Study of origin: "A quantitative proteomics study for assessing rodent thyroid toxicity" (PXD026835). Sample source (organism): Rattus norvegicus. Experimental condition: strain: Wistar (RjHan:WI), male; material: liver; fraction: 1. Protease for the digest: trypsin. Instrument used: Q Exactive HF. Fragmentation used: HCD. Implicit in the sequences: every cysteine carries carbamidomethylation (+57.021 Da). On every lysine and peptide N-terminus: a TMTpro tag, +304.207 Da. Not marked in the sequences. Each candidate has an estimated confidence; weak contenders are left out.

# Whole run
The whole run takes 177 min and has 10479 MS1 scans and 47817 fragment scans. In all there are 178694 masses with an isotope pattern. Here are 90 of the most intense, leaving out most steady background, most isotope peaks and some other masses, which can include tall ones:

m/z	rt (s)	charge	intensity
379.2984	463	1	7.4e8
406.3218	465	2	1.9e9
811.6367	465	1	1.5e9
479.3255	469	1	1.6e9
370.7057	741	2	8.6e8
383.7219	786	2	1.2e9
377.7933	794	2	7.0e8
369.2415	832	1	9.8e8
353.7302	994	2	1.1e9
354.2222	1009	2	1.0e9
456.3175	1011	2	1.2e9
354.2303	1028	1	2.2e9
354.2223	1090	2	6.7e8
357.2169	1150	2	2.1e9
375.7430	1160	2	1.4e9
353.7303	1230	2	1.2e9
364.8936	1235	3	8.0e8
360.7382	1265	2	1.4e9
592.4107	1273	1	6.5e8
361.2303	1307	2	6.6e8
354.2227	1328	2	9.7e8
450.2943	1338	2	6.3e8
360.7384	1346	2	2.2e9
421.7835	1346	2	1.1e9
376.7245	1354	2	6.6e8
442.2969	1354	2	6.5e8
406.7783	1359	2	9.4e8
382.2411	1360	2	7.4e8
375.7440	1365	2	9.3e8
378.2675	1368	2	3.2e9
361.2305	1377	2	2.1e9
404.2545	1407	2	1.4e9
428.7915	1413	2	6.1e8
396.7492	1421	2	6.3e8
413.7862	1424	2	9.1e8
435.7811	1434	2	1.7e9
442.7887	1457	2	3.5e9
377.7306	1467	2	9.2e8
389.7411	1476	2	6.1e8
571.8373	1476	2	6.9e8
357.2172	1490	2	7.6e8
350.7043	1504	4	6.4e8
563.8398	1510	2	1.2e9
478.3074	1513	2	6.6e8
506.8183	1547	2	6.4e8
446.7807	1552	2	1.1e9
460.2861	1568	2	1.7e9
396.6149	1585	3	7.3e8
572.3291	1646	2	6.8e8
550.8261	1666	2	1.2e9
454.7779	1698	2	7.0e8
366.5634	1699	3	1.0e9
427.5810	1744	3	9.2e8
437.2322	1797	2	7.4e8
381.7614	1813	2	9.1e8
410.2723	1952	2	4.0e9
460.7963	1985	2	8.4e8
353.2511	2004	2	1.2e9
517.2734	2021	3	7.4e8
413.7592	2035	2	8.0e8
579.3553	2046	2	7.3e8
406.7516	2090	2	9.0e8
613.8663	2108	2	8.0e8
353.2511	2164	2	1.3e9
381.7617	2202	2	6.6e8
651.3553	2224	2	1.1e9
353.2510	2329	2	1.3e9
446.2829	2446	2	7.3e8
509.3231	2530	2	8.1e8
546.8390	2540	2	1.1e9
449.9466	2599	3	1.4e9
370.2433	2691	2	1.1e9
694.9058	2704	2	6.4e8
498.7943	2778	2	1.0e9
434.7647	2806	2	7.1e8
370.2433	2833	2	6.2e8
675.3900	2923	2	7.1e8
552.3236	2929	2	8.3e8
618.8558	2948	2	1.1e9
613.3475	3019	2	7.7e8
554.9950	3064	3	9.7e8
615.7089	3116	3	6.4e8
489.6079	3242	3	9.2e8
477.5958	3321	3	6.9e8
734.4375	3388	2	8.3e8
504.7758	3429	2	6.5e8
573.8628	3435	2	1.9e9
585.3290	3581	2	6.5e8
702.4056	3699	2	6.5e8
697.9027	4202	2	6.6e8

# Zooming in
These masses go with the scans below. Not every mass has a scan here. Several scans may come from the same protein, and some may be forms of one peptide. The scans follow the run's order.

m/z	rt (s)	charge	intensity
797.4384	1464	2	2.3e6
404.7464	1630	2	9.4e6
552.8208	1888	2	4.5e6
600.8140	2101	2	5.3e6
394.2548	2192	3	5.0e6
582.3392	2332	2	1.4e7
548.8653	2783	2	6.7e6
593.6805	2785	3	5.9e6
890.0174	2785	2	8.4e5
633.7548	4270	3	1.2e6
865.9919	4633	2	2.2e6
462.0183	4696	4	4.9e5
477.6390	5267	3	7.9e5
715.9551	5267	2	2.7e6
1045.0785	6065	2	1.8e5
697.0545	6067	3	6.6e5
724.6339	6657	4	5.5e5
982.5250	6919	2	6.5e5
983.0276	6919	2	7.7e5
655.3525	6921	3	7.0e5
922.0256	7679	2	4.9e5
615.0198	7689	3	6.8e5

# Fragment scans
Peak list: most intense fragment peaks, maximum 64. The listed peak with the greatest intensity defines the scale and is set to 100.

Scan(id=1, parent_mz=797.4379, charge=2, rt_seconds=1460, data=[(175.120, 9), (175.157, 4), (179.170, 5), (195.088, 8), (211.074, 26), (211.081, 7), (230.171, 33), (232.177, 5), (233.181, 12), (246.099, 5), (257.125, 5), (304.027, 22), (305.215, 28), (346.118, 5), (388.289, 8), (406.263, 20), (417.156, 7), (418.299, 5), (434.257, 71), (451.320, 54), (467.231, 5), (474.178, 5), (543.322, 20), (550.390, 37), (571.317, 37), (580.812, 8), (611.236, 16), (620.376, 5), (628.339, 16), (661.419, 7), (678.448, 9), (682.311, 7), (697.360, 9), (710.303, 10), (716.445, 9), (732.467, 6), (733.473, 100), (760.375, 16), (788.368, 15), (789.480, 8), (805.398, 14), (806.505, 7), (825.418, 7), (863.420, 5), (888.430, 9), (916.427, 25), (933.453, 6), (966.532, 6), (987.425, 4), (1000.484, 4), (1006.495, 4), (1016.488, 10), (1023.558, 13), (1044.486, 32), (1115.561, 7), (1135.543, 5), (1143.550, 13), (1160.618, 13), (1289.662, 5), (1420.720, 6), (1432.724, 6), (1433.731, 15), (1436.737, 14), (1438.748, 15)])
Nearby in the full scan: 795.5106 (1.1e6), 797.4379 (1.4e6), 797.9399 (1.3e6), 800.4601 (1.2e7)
Annotation: 451.320 (y1); 550.390 (y2); 678.448 (y3); 806.505 (y4); 966.532 (y5); 1023.558 (y6); 1160.618 (y7); 580.812 (y7^2); 434.257 (b1); 571.317 (b2); 628.339 (b3); 788.368 (b4); 916.427 (b5); 1044.486 (b6); 1143.550 (b7); 661.419 (y3-NH3); 789.480 (y4-NH3); 406.263 (a1); 543.322 (a2); 760.375 (a4); 888.430 (a5); 1016.488 (a6); 1115.561 (a7); 195.088 (int. HG); 257.125 (int. QQ); 346.118 (int. GCQ); 417.156 (int. CQQ); 474.178 (int. GCQQ); 305.215 (whole tag)
Leading candidate: EHGCQQVK
Certainty: confident
Other contenders: none close
Source protein: Protein-glutamine gamma-glutamyltransferase 2 (Tgm2, Q9WVJ6)

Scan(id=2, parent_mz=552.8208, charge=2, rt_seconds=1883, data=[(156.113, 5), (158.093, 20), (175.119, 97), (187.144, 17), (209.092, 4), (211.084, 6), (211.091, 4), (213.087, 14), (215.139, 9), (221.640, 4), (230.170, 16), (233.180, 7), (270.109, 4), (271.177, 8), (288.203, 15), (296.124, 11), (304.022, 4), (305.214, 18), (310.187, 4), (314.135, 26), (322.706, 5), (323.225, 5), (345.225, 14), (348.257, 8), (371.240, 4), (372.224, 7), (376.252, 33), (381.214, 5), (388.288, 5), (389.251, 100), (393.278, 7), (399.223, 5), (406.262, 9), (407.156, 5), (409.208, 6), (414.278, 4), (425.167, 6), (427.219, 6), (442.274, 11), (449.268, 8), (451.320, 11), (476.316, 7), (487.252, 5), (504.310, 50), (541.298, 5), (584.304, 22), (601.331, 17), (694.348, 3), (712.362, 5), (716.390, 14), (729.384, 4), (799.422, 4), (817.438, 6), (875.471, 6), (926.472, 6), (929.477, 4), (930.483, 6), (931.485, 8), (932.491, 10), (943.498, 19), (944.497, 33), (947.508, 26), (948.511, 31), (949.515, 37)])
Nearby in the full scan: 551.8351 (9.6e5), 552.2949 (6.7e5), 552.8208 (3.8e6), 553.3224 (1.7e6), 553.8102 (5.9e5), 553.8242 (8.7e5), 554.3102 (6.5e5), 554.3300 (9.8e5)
Annotation: 175.119 (y1); 288.203 (y2); 389.251 (y3); 601.331 (y5); 729.384 (y6); 376.252 (b1); 504.310 (b2); 716.390 (b4); 817.438 (b5); 158.093 (y1-NH3); 271.177 (y2-NH3); 371.240 (y3-H2O); 372.224 (y3-NH3); 487.252 (y4-NH3); 584.304 (y5-NH3); 712.362 (y6-NH3); 799.422 (b5-H2O); 348.257 (a1); 476.316 (a2); 187.144 (int. TL-CO); 213.087 (int. PD); 215.139 (int. TL); 296.124 (int. PDT-H2O); 314.135 (int. PDT); 427.219 (int. PDTL); 305.214 (whole tag)
Leading candidate: AQPDTLR
Certainty: confident
Other contenders: none close
Source protein: Rho-related GTP-binding protein RhoG (Rhog, Q32PX6)

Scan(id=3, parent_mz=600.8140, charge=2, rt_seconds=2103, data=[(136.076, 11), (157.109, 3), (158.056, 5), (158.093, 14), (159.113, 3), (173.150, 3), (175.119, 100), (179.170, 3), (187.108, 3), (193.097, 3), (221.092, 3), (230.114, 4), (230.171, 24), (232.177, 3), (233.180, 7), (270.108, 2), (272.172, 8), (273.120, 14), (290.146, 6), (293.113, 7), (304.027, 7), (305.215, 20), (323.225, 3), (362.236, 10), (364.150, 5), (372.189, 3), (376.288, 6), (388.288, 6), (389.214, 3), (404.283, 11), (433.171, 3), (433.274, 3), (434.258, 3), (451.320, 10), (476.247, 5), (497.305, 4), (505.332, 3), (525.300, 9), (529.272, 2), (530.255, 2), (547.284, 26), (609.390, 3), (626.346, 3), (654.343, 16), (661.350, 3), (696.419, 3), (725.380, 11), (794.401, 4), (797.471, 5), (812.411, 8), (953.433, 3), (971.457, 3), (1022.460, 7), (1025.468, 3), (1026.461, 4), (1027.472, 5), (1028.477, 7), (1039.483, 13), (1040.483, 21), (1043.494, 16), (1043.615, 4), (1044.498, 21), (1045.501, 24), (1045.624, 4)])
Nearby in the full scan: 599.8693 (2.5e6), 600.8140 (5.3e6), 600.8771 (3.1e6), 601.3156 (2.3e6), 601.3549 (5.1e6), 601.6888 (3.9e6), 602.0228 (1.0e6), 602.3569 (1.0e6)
Annotation: 175.119 (y1); 290.146 (y2); 389.214 (y3); 476.247 (y4); 547.284 (y5); 362.236 (b1); 525.300 (b2); 654.343 (b3); 725.380 (b4); 812.411 (b5); 157.109 (y1-H2O); 158.093 (y1-NH3); 273.120 (y2-NH3); 372.189 (y3-NH3); 230.114 (y4-NH3^2); 529.272 (y5-H2O); 530.255 (y5-NH3); 794.401 (b5-H2O); 497.305 (a2); 626.346 (a3); 159.113 (int. SV-CO); 187.108 (int. SV); 293.113 (int. YE); 364.150 (int. YEA); 136.076 (imm(Y)); 305.215 (whole tag)
Leading candidate: GYEASVDR
Certainty: confident
Other contenders: none close
Source protein: Protein-glutamine gamma-glutamyltransferase 2 (Tgm2, Q9WVJ6)

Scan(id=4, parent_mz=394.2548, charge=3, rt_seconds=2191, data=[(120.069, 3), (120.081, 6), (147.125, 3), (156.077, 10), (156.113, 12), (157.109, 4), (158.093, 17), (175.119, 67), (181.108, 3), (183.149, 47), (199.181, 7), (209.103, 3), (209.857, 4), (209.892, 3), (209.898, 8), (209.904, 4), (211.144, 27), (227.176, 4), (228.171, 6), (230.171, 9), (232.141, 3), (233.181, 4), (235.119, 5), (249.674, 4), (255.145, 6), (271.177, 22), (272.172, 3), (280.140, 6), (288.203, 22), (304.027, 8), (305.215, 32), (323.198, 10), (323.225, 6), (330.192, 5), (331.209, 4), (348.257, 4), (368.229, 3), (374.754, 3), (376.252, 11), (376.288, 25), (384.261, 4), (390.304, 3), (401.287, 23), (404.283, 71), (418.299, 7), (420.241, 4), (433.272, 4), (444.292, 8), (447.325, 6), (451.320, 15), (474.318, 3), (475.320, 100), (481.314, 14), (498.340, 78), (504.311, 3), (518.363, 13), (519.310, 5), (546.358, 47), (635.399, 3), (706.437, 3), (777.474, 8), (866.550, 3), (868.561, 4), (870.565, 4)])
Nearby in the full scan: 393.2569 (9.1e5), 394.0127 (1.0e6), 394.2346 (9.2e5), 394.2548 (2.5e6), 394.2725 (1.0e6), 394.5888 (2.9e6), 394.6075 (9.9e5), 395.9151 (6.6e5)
Annotation: 175.119 (y1); 288.203 (y2); 401.287 (y3); 498.340 (y4); 249.674 (y4^2); 635.399 (y5); 706.437 (y6); 777.474 (y7); 404.283 (b1); 475.320 (b2); 546.358 (b3); 157.109 (y1-H2O); 158.093 (y1-NH3); 271.177 (y2-NH3); 384.261 (y3-NH3); 481.314 (y4-NH3); 376.288 (a1); 447.325 (a2); 518.363 (a3); 181.108 (int. AH-CO); 183.149 (int. PI-CO); 199.181 (int. IL-CO); 209.103 (int. AH); 211.144 (int. PI); 227.176 (int. IL); 235.119 (int. HP); 280.140 (int. AAH); 305.215 (whole tag)
Leading candidate: VAAHPILR
Certainty: confident
Other contenders: none close
Source protein: Sorting nexin (Snx6, F7FPM8)

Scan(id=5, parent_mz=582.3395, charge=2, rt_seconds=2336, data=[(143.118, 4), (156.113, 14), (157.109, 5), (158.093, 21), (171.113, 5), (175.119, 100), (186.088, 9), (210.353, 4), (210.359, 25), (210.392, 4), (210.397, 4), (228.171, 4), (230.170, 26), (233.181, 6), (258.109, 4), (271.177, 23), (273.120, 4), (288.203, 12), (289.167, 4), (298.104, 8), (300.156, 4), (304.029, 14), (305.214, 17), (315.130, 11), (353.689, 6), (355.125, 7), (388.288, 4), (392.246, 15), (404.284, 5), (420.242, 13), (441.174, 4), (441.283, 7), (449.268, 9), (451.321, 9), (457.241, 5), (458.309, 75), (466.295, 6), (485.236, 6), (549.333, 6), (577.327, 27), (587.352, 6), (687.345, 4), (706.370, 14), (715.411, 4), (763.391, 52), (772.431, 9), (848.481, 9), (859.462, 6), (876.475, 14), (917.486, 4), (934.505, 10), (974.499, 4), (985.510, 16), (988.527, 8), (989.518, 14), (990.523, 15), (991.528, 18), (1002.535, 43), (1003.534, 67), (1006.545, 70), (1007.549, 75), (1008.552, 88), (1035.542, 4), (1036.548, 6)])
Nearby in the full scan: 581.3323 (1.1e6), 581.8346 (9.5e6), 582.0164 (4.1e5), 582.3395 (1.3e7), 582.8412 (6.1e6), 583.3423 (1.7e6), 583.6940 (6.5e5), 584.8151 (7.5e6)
Annotation: 175.119 (y1); 288.203 (y2); 458.309 (y4); 587.352 (y5); 715.411 (y6); 772.431 (y7); 392.246 (b1); 449.268 (b2); 577.327 (b3); 706.370 (b4); 763.391 (b5); 876.475 (b6); 157.109 (y1-H2O); 158.093 (y1-NH3); 271.177 (y2-NH3); 441.283 (y4-NH3); 549.333 (a3); 848.481 (a6); 300.156 (int. EGI); 315.130 (int. GQE); 305.214 (whole tag)
Leading candidate: SGQEGILR
Certainty: confident
Other contenders: none close
Source protein: 2-oxo-4-hydroxy-4-carboxy-5-ureidoimidazoline decarboxylase (Urad, M0RCU5)

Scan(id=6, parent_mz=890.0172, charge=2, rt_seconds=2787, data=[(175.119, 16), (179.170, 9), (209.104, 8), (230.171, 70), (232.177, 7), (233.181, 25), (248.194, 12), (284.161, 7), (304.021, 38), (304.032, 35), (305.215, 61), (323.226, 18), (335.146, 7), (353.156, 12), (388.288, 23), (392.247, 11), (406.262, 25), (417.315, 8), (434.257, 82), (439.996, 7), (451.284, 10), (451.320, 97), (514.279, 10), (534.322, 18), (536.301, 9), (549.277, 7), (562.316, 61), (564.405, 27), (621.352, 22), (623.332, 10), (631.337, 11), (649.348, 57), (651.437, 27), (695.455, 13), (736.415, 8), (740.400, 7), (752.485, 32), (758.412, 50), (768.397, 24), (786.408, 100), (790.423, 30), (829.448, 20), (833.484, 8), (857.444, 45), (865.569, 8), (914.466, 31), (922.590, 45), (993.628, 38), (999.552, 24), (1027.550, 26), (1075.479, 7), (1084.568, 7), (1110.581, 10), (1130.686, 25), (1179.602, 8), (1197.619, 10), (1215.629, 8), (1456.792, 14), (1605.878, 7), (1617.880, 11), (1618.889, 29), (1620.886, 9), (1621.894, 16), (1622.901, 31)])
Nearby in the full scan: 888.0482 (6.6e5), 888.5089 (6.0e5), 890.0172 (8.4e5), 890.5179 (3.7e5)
Annotation: 451.320 (y1); 564.405 (y2); 651.437 (y3); 752.485 (y4); 865.569 (y5); 922.590 (y6); 993.628 (y7); 1130.686 (y8); 434.257 (b1); 562.316 (b2); 649.348 (b3); 786.408 (b4); 857.444 (b5); 914.466 (b6); 1027.550 (b7); 514.279 (b7^2); 1215.629 (b9); 631.337 (b3-H2O); 768.397 (b4-H2O); 1110.581 (b8-H2O); 1197.619 (b9-H2O); 406.262 (a1); 534.322 (a2); 621.352 (a3); 758.412 (a4); 829.448 (a5); 999.552 (a7); 209.104 (int. HA); 335.146 (int. QSH-H2O); 353.156 (int. QSH); 305.215 (whole tag)
Leading candidate: EQSHAGLTSLK
Certainty: confident
Other contenders: none close
Source protein: 2-oxo-4-hydroxy-4-carboxy-5-ureidoimidazoline decarboxylase (Urad, M0RCU5)

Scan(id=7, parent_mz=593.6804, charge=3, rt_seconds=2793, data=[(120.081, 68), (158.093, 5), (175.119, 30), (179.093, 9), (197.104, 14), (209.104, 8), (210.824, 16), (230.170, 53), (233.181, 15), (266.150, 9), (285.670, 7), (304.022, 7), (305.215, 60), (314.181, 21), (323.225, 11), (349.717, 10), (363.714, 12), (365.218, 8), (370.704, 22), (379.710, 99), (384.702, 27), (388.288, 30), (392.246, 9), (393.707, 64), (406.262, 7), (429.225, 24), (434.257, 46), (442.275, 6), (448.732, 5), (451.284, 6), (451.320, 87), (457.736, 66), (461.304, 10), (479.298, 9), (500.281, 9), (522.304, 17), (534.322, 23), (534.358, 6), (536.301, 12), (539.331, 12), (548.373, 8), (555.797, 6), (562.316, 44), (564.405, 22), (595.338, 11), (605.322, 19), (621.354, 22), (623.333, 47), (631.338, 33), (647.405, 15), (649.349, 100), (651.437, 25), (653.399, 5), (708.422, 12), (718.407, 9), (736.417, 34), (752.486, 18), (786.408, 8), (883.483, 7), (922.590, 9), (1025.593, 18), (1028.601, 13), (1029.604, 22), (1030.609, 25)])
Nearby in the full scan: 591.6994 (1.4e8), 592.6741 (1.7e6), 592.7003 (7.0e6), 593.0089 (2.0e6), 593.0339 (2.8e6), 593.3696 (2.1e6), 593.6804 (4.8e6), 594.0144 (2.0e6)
Same neutral mass as scan 6, at another charge and at about the same time. Shared peaks include that scan's b2, b3, b4, y1, y2, y3, y4 and y6.
Annotation: 451.320 (y1); 564.405 (y2); 651.437 (y3); 752.486 (y4); 922.590 (y6); 434.257 (b1); 562.316 (b2); 649.349 (b3); 786.408 (b4); 393.707 (b4^2); 429.225 (b5^2); 457.736 (b6^2); 631.338 (b3-H2O); 384.702 (b4-H2O^2); 448.732 (b6-H2O^2); 555.797 (b8-H2O^2); 406.262 (a1); 534.322 (a2); 621.354 (a3); 209.104 (int. HA); 305.215 (whole tag)
Leading candidate: EQSHAGLTSLK
Certainty: confident
Other contenders: none close
Source protein: 2-oxo-4-hydroxy-4-carboxy-5-ureidoimidazoline decarboxylase (Urad, M0RCU5)

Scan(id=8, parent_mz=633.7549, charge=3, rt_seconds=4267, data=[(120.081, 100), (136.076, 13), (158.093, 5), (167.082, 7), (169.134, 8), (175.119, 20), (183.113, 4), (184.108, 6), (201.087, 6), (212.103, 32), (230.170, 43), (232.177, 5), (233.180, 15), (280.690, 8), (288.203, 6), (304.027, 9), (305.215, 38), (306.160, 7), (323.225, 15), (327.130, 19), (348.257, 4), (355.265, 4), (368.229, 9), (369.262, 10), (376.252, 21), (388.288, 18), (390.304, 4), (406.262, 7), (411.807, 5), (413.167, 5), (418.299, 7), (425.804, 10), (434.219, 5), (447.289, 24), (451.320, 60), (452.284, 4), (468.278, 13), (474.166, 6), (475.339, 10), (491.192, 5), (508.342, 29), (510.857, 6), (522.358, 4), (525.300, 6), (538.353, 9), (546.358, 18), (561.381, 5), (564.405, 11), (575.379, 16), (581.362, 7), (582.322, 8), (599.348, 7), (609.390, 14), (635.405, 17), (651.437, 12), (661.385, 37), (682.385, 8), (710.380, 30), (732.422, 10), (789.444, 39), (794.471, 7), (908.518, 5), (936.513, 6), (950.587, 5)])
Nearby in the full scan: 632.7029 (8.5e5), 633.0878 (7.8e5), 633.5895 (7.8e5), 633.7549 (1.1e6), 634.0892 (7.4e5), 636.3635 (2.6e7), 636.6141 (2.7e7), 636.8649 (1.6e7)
Annotation: 451.320 (y1); 564.405 (y2); 651.437 (y3); 950.587 (y6); 369.262 (b1^2); 425.804 (b2^2); 475.339 (b3^2); 510.857 (b4^2); 575.379 (b5^2); 305.215 (whole tag)
Leading candidate: KLVAEVSLK
Certainty: confident
Other contenders: none close
Source protein: Protein-glutamine gamma-glutamyltransferase 2 (Tgm2, Q9WVJ6)

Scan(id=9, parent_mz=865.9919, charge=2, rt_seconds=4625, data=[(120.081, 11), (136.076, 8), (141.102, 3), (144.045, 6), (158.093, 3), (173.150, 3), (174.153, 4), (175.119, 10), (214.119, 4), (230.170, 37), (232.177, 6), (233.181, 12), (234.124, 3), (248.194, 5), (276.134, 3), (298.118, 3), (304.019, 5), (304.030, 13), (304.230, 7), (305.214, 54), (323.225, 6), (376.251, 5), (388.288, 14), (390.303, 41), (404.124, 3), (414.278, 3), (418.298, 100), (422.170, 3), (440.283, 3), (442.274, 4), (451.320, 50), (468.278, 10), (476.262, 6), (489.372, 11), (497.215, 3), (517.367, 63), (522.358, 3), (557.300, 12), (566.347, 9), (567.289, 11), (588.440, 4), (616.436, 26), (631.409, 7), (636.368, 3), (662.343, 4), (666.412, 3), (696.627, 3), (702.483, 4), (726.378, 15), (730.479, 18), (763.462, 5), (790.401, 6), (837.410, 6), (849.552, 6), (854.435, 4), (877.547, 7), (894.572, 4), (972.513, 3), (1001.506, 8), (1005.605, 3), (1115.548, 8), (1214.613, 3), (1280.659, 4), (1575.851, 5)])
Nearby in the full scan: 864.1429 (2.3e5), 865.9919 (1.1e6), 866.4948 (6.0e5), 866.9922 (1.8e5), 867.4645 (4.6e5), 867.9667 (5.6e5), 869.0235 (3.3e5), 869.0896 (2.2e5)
Annotation: 451.320 (y1); 566.347 (y2); 726.378 (y3); 854.435 (y4); 1001.506 (y5); 1115.548 (y6); 1214.613 (y7); 418.298 (b1); 517.367 (b2); 616.436 (b3); 730.479 (b4); 877.547 (b5); 1005.605 (b6); 1280.659 (b8); 837.410 (y4-NH3); 390.303 (a1); 489.372 (a2); 588.440 (a3); 702.483 (a4); 849.552 (a5); 214.119 (int. VN); 276.134 (int. FQ); 404.124 (int. QCD); 120.081 (imm(F)); 305.214 (whole tag)
Leading candidate: LVVNFQCDK
Certainty: confident
Other contenders: none close
Source protein: Protein-glutamine gamma-glutamyltransferase 2 (Tgm2, Q9WVJ6)

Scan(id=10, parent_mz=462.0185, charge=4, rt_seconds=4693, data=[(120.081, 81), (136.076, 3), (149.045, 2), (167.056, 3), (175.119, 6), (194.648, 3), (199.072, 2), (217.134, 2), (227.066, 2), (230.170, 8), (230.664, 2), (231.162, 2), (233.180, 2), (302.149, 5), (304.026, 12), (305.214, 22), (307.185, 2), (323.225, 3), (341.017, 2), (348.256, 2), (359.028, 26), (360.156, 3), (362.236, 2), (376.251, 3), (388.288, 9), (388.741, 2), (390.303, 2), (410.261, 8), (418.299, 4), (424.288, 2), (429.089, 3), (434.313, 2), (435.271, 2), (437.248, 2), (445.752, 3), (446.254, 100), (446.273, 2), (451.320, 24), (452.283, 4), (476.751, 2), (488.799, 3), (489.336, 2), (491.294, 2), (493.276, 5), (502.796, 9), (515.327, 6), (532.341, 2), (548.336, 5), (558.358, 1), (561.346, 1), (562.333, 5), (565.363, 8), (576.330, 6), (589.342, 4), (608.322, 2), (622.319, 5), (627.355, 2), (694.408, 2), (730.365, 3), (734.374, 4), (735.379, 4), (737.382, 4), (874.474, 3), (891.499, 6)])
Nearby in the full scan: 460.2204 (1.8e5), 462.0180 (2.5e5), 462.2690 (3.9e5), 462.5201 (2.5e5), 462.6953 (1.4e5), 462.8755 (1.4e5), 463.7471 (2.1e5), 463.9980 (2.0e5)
Annotation: 451.320 (y1); 565.363 (y2); 694.408 (y3); 231.162 (b1^2); 388.741 (b4^2); 891.499 (b5); 446.254 (b5^2); 502.796 (b6^2); 576.330 (b7^2); 548.336 (y2-NH3); 515.327 (b2-NH3); 874.474 (b5-NH3); 437.248 (b5-H2O^2); 360.156 (int. PFD); 120.081 (imm(F)); 305.214 (whole tag)
Leading candidate: RAPFDLFENK
Certainty: confident
Other contenders: none close
Source protein: Heat shock protein HSP 90-beta (Hsp90ab1, P34058)

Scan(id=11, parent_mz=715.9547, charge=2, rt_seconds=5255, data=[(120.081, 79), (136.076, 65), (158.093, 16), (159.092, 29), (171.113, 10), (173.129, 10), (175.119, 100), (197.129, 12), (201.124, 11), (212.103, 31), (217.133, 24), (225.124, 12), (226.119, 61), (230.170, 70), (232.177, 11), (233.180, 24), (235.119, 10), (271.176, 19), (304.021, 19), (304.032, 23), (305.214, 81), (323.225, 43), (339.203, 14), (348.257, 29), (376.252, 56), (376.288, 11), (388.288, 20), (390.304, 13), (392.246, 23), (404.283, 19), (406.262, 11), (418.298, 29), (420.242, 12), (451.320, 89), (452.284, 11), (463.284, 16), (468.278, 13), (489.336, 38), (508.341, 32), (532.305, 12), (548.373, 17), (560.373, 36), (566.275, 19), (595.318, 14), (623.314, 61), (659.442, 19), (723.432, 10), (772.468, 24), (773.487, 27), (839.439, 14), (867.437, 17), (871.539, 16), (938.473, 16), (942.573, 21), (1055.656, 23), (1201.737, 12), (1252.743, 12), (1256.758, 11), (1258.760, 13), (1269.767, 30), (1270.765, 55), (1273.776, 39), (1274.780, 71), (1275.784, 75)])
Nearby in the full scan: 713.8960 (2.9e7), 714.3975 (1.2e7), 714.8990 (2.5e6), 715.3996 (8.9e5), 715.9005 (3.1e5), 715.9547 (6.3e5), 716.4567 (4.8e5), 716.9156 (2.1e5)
Annotation: 175.119 (y1); 772.468 (y8); 871.539 (y9); 942.573 (y10); 1055.656 (y11); 376.252 (b1); 489.336 (b2); 560.373 (b3); 659.442 (b4); 773.487 (b6); 158.093 (y1-NH3); 271.176 (y2-NH3); 348.257 (a1); 305.214 (whole tag)
Leading candidate: ALAVGGLGSIIR
Certainty: confident
Other contenders: none close
Source protein: Actin-related protein 2/3 complex subunit 5-like protein (Arpc5l, A1L108)

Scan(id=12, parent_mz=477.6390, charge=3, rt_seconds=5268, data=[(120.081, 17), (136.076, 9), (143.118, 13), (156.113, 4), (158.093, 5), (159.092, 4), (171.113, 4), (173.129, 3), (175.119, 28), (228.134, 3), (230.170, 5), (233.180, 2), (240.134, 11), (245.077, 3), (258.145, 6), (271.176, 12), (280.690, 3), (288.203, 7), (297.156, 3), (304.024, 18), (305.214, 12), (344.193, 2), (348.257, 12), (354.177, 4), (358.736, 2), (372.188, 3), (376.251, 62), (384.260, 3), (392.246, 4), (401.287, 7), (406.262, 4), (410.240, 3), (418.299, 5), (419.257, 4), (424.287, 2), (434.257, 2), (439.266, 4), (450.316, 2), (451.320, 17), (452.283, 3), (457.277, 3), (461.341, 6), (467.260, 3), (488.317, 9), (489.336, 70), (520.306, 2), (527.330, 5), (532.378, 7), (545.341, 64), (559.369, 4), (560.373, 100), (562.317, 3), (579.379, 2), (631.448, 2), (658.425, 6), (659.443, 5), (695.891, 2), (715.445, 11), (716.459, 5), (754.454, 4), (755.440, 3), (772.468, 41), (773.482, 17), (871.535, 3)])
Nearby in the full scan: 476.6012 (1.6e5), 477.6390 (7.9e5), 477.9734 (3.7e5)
The same neutral mass as scan 11, at another charge and at about the same time. Recurring here: that scan's b1, b2, b3, b4, b6, y1, y8 and y9.
Annotation: 175.119 (y1); 288.203 (y2); 401.287 (y3); 488.317 (y4); 545.341 (y5); 658.425 (y6); 715.445 (y7); 772.468 (y8); 871.535 (y9); 376.251 (b1); 489.336 (b2); 560.373 (b3); 659.443 (b4); 716.459 (b5); 773.482 (b6); 158.093 (y1-NH3); 271.176 (y2-NH3); 384.260 (y3-NH3); 527.330 (y5-H2O); 754.454 (y8-H2O); 755.440 (y8-NH3); 348.257 (a1); 461.341 (a2); 532.378 (a3); 631.448 (a4); 143.118 (int. AV-CO); 171.113 (int. AV); 228.134 (int. AVG); 240.134 (int. LGS-H2O); 258.145 (int. LGS); 305.214 (whole tag)
Leading candidate: ALAVGGLGSIIR
Certainty: confident
Other contenders: none close
Source protein: Actin-related protein 2/3 complex subunit 5-like protein (Arpc5l, A1L108)

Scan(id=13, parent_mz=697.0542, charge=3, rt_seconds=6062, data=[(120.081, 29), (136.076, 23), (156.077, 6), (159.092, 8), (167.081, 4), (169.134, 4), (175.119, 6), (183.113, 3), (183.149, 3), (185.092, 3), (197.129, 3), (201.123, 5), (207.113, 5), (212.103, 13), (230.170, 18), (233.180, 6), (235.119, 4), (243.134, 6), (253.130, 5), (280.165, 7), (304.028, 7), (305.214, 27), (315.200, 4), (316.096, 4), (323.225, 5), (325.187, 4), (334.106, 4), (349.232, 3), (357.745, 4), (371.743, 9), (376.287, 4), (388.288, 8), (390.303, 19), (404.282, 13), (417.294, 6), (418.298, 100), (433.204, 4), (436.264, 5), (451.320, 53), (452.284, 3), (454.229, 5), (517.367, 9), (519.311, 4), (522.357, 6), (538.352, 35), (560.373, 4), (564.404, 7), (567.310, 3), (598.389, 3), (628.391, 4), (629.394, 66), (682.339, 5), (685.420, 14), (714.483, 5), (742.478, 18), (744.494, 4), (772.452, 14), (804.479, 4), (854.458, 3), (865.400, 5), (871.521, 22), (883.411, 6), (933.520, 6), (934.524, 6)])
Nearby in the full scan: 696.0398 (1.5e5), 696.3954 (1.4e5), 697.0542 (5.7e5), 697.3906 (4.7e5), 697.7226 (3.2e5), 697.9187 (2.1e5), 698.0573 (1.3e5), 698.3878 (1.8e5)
Annotation: 451.320 (y1); 538.352 (y2); 685.420 (y3); 772.452 (y4); 418.298 (b1); 629.394 (b3); 742.478 (b4); 871.521 (b5); 390.303 (a1); 714.483 (a4); 183.113 (int. LS-H2O); 201.123 (int. LS); 212.103 (int. PN); 243.134 (int. IE); 316.096 (int. MSD-H2O); 325.187 (int. PNI); 334.106 (int. MSD); 454.229 (int. PNIE); 120.081 (imm(F)); 305.214 (whole tag)
Leading candidate: IPNIEMSDLSFSK
Certainty: confident
Other contenders: none close
Source protein: Beta-2-microglobulin (B2m, P07151)

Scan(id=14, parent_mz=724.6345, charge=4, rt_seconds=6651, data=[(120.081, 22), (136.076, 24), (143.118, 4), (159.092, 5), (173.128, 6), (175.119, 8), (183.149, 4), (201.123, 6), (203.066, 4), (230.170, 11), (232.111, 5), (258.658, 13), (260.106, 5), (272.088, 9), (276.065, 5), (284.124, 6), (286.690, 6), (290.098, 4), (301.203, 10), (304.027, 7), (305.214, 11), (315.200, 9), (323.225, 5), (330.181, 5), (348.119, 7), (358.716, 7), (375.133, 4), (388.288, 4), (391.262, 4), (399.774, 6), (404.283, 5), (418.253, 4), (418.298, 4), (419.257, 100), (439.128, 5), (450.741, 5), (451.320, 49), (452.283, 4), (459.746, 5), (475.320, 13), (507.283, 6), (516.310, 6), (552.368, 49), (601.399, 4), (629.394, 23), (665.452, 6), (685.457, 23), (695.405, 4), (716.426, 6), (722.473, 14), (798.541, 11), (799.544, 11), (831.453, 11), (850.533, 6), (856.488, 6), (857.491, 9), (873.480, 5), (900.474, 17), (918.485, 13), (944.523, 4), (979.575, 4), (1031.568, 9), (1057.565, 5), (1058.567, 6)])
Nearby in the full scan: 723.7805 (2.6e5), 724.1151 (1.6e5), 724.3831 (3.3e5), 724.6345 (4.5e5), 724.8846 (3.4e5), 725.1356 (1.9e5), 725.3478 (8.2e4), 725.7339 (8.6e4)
Annotation: 451.320 (y1); 552.368 (y2); 665.452 (y3); 722.473 (y4); 850.533 (y6); 979.575 (y7); 419.257 (b1); 516.310 (b2); 629.394 (b3); 716.426 (b4); 831.453 (b5); 918.485 (b6); 1031.568 (b7); 900.474 (b6-H2O); 391.262 (a1); 601.399 (a3); 173.128 (int. LS-CO); 201.123 (int. LS); 203.066 (int. SD); 232.111 (int. CV-CO); 260.106 (int. CV); 272.088 (int. SDS-H2O); 276.065 (int. DC); 290.098 (int. SDS); 375.133 (int. DCV); 439.128 (int. YDC); 120.081 (imm(F)); 136.076 (imm(Y)); 305.214 (whole tag)
Leading candidate: NPLSDSLYDCVFTVEGAGLTK with an M+1 precursor
Certainty: confident
Other contenders: none close
Source protein: Protein-glutamine gamma-glutamyltransferase 2 (Tgm2, Q9WVJ6)

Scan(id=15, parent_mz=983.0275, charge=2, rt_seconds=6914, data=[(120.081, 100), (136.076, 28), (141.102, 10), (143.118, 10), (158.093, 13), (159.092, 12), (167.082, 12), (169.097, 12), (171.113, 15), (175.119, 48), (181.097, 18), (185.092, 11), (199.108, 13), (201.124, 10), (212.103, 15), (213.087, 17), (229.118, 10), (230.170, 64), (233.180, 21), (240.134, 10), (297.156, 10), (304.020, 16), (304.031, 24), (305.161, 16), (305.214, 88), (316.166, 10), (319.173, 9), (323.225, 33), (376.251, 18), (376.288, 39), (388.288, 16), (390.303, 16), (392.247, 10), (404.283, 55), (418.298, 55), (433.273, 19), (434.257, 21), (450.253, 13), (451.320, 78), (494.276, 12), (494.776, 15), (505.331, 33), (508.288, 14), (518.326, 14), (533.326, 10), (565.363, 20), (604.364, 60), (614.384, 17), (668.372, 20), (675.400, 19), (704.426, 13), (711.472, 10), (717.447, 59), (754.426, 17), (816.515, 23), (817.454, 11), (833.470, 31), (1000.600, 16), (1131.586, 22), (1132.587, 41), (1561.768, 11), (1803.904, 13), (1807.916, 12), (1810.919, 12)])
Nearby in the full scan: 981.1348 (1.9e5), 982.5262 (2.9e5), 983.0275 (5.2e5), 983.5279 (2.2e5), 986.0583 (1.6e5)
Annotation: 175.119 (y1); 508.288 (y4); 754.426 (y6); 1131.586 (y9); 404.283 (b1); 518.326 (b2); 833.470 (b5); 158.093 (y1-NH3); 305.161 (y2-NH3); 376.288 (a1); 120.081 (imm(F)); 305.214 (whole tag); 1132.587 (y9 iso1)
Leading candidate: VNSLDFTEFVSVFR with an M+1 precursor
Certainty: probable
Other contenders: none close
Source protein: 2-oxo-4-hydroxy-4-carboxy-5-ureidoimidazoline decarboxylase (Urad, M0RCU5)

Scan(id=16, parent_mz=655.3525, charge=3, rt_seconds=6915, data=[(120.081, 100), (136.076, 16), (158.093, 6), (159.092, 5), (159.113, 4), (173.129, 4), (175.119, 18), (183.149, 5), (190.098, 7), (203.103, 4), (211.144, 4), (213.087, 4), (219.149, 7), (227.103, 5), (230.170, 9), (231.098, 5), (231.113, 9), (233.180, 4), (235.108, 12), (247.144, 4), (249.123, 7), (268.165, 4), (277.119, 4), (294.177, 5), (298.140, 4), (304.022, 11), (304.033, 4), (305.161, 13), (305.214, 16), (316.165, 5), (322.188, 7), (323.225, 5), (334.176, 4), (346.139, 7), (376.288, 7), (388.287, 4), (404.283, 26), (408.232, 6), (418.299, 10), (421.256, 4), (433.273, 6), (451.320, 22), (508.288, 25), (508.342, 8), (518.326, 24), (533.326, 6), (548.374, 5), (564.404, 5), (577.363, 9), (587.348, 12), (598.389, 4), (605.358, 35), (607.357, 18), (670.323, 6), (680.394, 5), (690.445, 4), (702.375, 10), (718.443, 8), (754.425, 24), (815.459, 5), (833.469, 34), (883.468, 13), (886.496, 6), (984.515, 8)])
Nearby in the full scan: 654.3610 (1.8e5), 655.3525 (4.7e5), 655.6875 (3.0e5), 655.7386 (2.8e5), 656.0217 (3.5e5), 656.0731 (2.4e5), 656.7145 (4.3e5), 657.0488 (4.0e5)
Annotation: 175.119 (y1); 322.188 (y2); 421.256 (y3); 508.288 (y4); 607.357 (y5); 754.425 (y6); 883.468 (y7); 984.515 (y8); 404.283 (b1); 518.326 (b2); 605.358 (b3); 718.443 (b4); 833.469 (b5); 158.093 (y1-NH3); 305.161 (y2-NH3); 587.348 (b3-H2O); 815.459 (b5-H2O); 376.288 (a1); 577.363 (a3); 690.445 (a4); 203.103 (int. TE-CO); 213.087 (int. TE-H2O); 219.149 (int. FV-CO); 231.098 (int. TE); 231.113 (int. FT-H2O); 247.144 (int. FV); 249.123 (int. FT); 277.119 (int. EF); 316.165 (int. FVS-H2O); 334.176 (int. FVS); 120.081 (imm(F)); 305.214 (whole tag)
Leading candidate: VNSLDFTEFVSVFR
Certainty: confident
Other contenders: none close
Source protein: 2-oxo-4-hydroxy-4-carboxy-5-ureidoimidazoline decarboxylase (Urad, M0RCU5)

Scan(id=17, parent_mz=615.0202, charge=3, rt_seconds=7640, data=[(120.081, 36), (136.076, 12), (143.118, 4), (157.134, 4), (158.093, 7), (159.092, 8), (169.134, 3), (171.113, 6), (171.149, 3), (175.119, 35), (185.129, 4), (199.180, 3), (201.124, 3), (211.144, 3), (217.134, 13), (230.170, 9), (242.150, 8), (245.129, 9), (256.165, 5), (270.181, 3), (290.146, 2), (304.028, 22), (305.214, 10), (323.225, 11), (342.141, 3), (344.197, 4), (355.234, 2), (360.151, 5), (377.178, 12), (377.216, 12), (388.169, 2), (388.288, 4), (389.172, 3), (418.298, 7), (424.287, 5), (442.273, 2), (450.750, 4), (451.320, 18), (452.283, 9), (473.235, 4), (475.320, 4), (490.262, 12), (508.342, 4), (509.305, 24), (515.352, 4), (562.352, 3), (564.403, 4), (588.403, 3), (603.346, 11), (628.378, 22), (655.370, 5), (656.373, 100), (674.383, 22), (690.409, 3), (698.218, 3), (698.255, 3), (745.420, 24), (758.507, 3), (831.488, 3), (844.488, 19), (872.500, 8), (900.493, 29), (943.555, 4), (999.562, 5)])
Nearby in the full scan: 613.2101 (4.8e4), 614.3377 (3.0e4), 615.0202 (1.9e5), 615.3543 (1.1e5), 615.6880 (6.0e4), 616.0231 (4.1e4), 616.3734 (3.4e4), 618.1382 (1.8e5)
Annotation: 175.119 (y1); 290.146 (y2); 377.178 (y3); 490.262 (y4); 603.346 (y5); 674.383 (y6); 745.420 (y7); 844.488 (y8); 943.555 (y9); 452.283 (b1); 509.305 (b2); 656.373 (b3); 900.493 (b5); 999.562 (b6); 158.093 (y1-NH3); 360.151 (y3-NH3); 473.235 (y4-NH3); 424.287 (a1); 628.378 (a3); 872.500 (a5); 143.118 (int. VA-CO); 157.134 (int. AL-CO); 171.113 (int. VA); 185.129 (int. AL); 201.124 (int. LS); 217.134 (int. FP-CO); 242.150 (int. VAA); 245.129 (int. FP); 256.165 (int. AAL); 270.181 (int. VVA); 344.197 (int. PFV); 355.234 (int. VAAL); 120.081 (imm(F)); 305.214 (whole tag)
Leading candidate: FGFPFVVAALLSDR
Certainty: confident
Other contenders: none close
Source protein: 2-oxo-4-hydroxy-4-carboxy-5-ureidoimidazoline decarboxylase (Urad, M0RCU5)

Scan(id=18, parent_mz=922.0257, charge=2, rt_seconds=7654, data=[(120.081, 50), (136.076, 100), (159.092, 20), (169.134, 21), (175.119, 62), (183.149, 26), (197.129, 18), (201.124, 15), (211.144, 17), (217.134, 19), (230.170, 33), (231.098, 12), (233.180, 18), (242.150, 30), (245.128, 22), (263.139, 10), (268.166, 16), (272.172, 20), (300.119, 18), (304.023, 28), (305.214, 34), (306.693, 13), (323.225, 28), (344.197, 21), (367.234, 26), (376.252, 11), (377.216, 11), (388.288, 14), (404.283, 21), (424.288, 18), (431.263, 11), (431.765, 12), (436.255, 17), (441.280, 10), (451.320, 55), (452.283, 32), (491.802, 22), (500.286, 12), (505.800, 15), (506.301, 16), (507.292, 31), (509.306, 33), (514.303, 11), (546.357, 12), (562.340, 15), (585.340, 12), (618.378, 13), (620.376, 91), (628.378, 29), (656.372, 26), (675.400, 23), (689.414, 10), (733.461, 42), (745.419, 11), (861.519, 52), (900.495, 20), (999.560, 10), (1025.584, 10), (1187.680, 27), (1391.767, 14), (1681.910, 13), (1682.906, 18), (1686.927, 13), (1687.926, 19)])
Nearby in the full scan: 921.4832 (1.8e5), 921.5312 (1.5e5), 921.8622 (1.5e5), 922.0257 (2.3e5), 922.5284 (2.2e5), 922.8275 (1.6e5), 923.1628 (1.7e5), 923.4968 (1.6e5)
The same neutral mass as scan 17, at another charge and at about the same time. Shared peaks include that scan's b1, b2, b3, b5, b6, y1 and y7.
Annotation: 175.119 (y1); 745.419 (y7); 1187.680 (y11); 1391.767 (y13); 452.283 (b1); 509.306 (b2); 656.372 (b3); 900.495 (b5); 999.560 (b6); 585.340 (y5-H2O); 424.288 (a1); 628.378 (a3); 242.150 (int. VAA); 344.197 (int. PFV); 514.303 (int. PFVVA); 120.081 (imm(F)); 305.214 (whole tag)
Leading candidate: FGFPFVVAALLSDR
Certainty: confident
Other contenders: none close
Source protein: 2-oxo-4-hydroxy-4-carboxy-5-ureidoimidazoline decarboxylase (Urad, M0RCU5)

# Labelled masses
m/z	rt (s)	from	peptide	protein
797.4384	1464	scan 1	EHGCQQVK	Tgm2
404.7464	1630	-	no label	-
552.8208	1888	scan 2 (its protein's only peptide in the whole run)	AQPDTLR	Rhog (rests on one peptide)
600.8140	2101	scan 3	GYEASVDR	Tgm2
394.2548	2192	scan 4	VAAHPILR	Snx6
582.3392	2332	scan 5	SGQEGILR	Urad
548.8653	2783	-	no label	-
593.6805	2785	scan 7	EQSHAGLTSLK	Urad
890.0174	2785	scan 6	EQSHAGLTSLK	Urad
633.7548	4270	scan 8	KLVAEVSLK	Tgm2
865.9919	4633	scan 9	LVVNFQCDK	Tgm2
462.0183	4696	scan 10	RAPFDLFENK	Hsp90ab1
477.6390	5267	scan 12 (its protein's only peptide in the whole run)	ALAVGGLGSIIR	Arpc5l (rests on one peptide)
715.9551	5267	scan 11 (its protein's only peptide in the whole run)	ALAVGGLGSIIR	Arpc5l (rests on one peptide)
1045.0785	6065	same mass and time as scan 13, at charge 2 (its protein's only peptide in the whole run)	IPNIEMSDLSFSK	B2m (rests on one peptide)
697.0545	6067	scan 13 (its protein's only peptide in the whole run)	IPNIEMSDLSFSK	B2m (rests on one peptide)
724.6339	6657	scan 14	NPLSDSLYDCVFTVEGAGLTK with an M+1 precursor	Tgm2
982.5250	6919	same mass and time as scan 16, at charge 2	VNSLDFTEFVSVFR	Urad
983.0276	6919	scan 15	VNSLDFTEFVSVFR with an M+1 precursor	Urad
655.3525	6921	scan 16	VNSLDFTEFVSVFR	Urad
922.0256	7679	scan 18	FGFPFVVAALLSDR	Urad
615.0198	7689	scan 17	FGFPFVVAALLSDR	Urad

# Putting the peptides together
- Scans 1, 3, 8, 9 and 14: 5 peptides of Protein-glutamine gamma-glutamyltransferase 2 (Tgm2, Q9WVJ6). These scans cover residues 49-56, 266-273, 601-630 and 663-671 of its 686 residues.
- Scans 5, 6, 7, 15, 16, 17 and 18: 4 peptides of 2-oxo-4-hydroxy-4-carboxy-5-ureidoimidazoline decarboxylase (Urad, M0RCU5). These scans cover residues 6-19, 58-65, 87-97 and 115-128 of its 214 residues.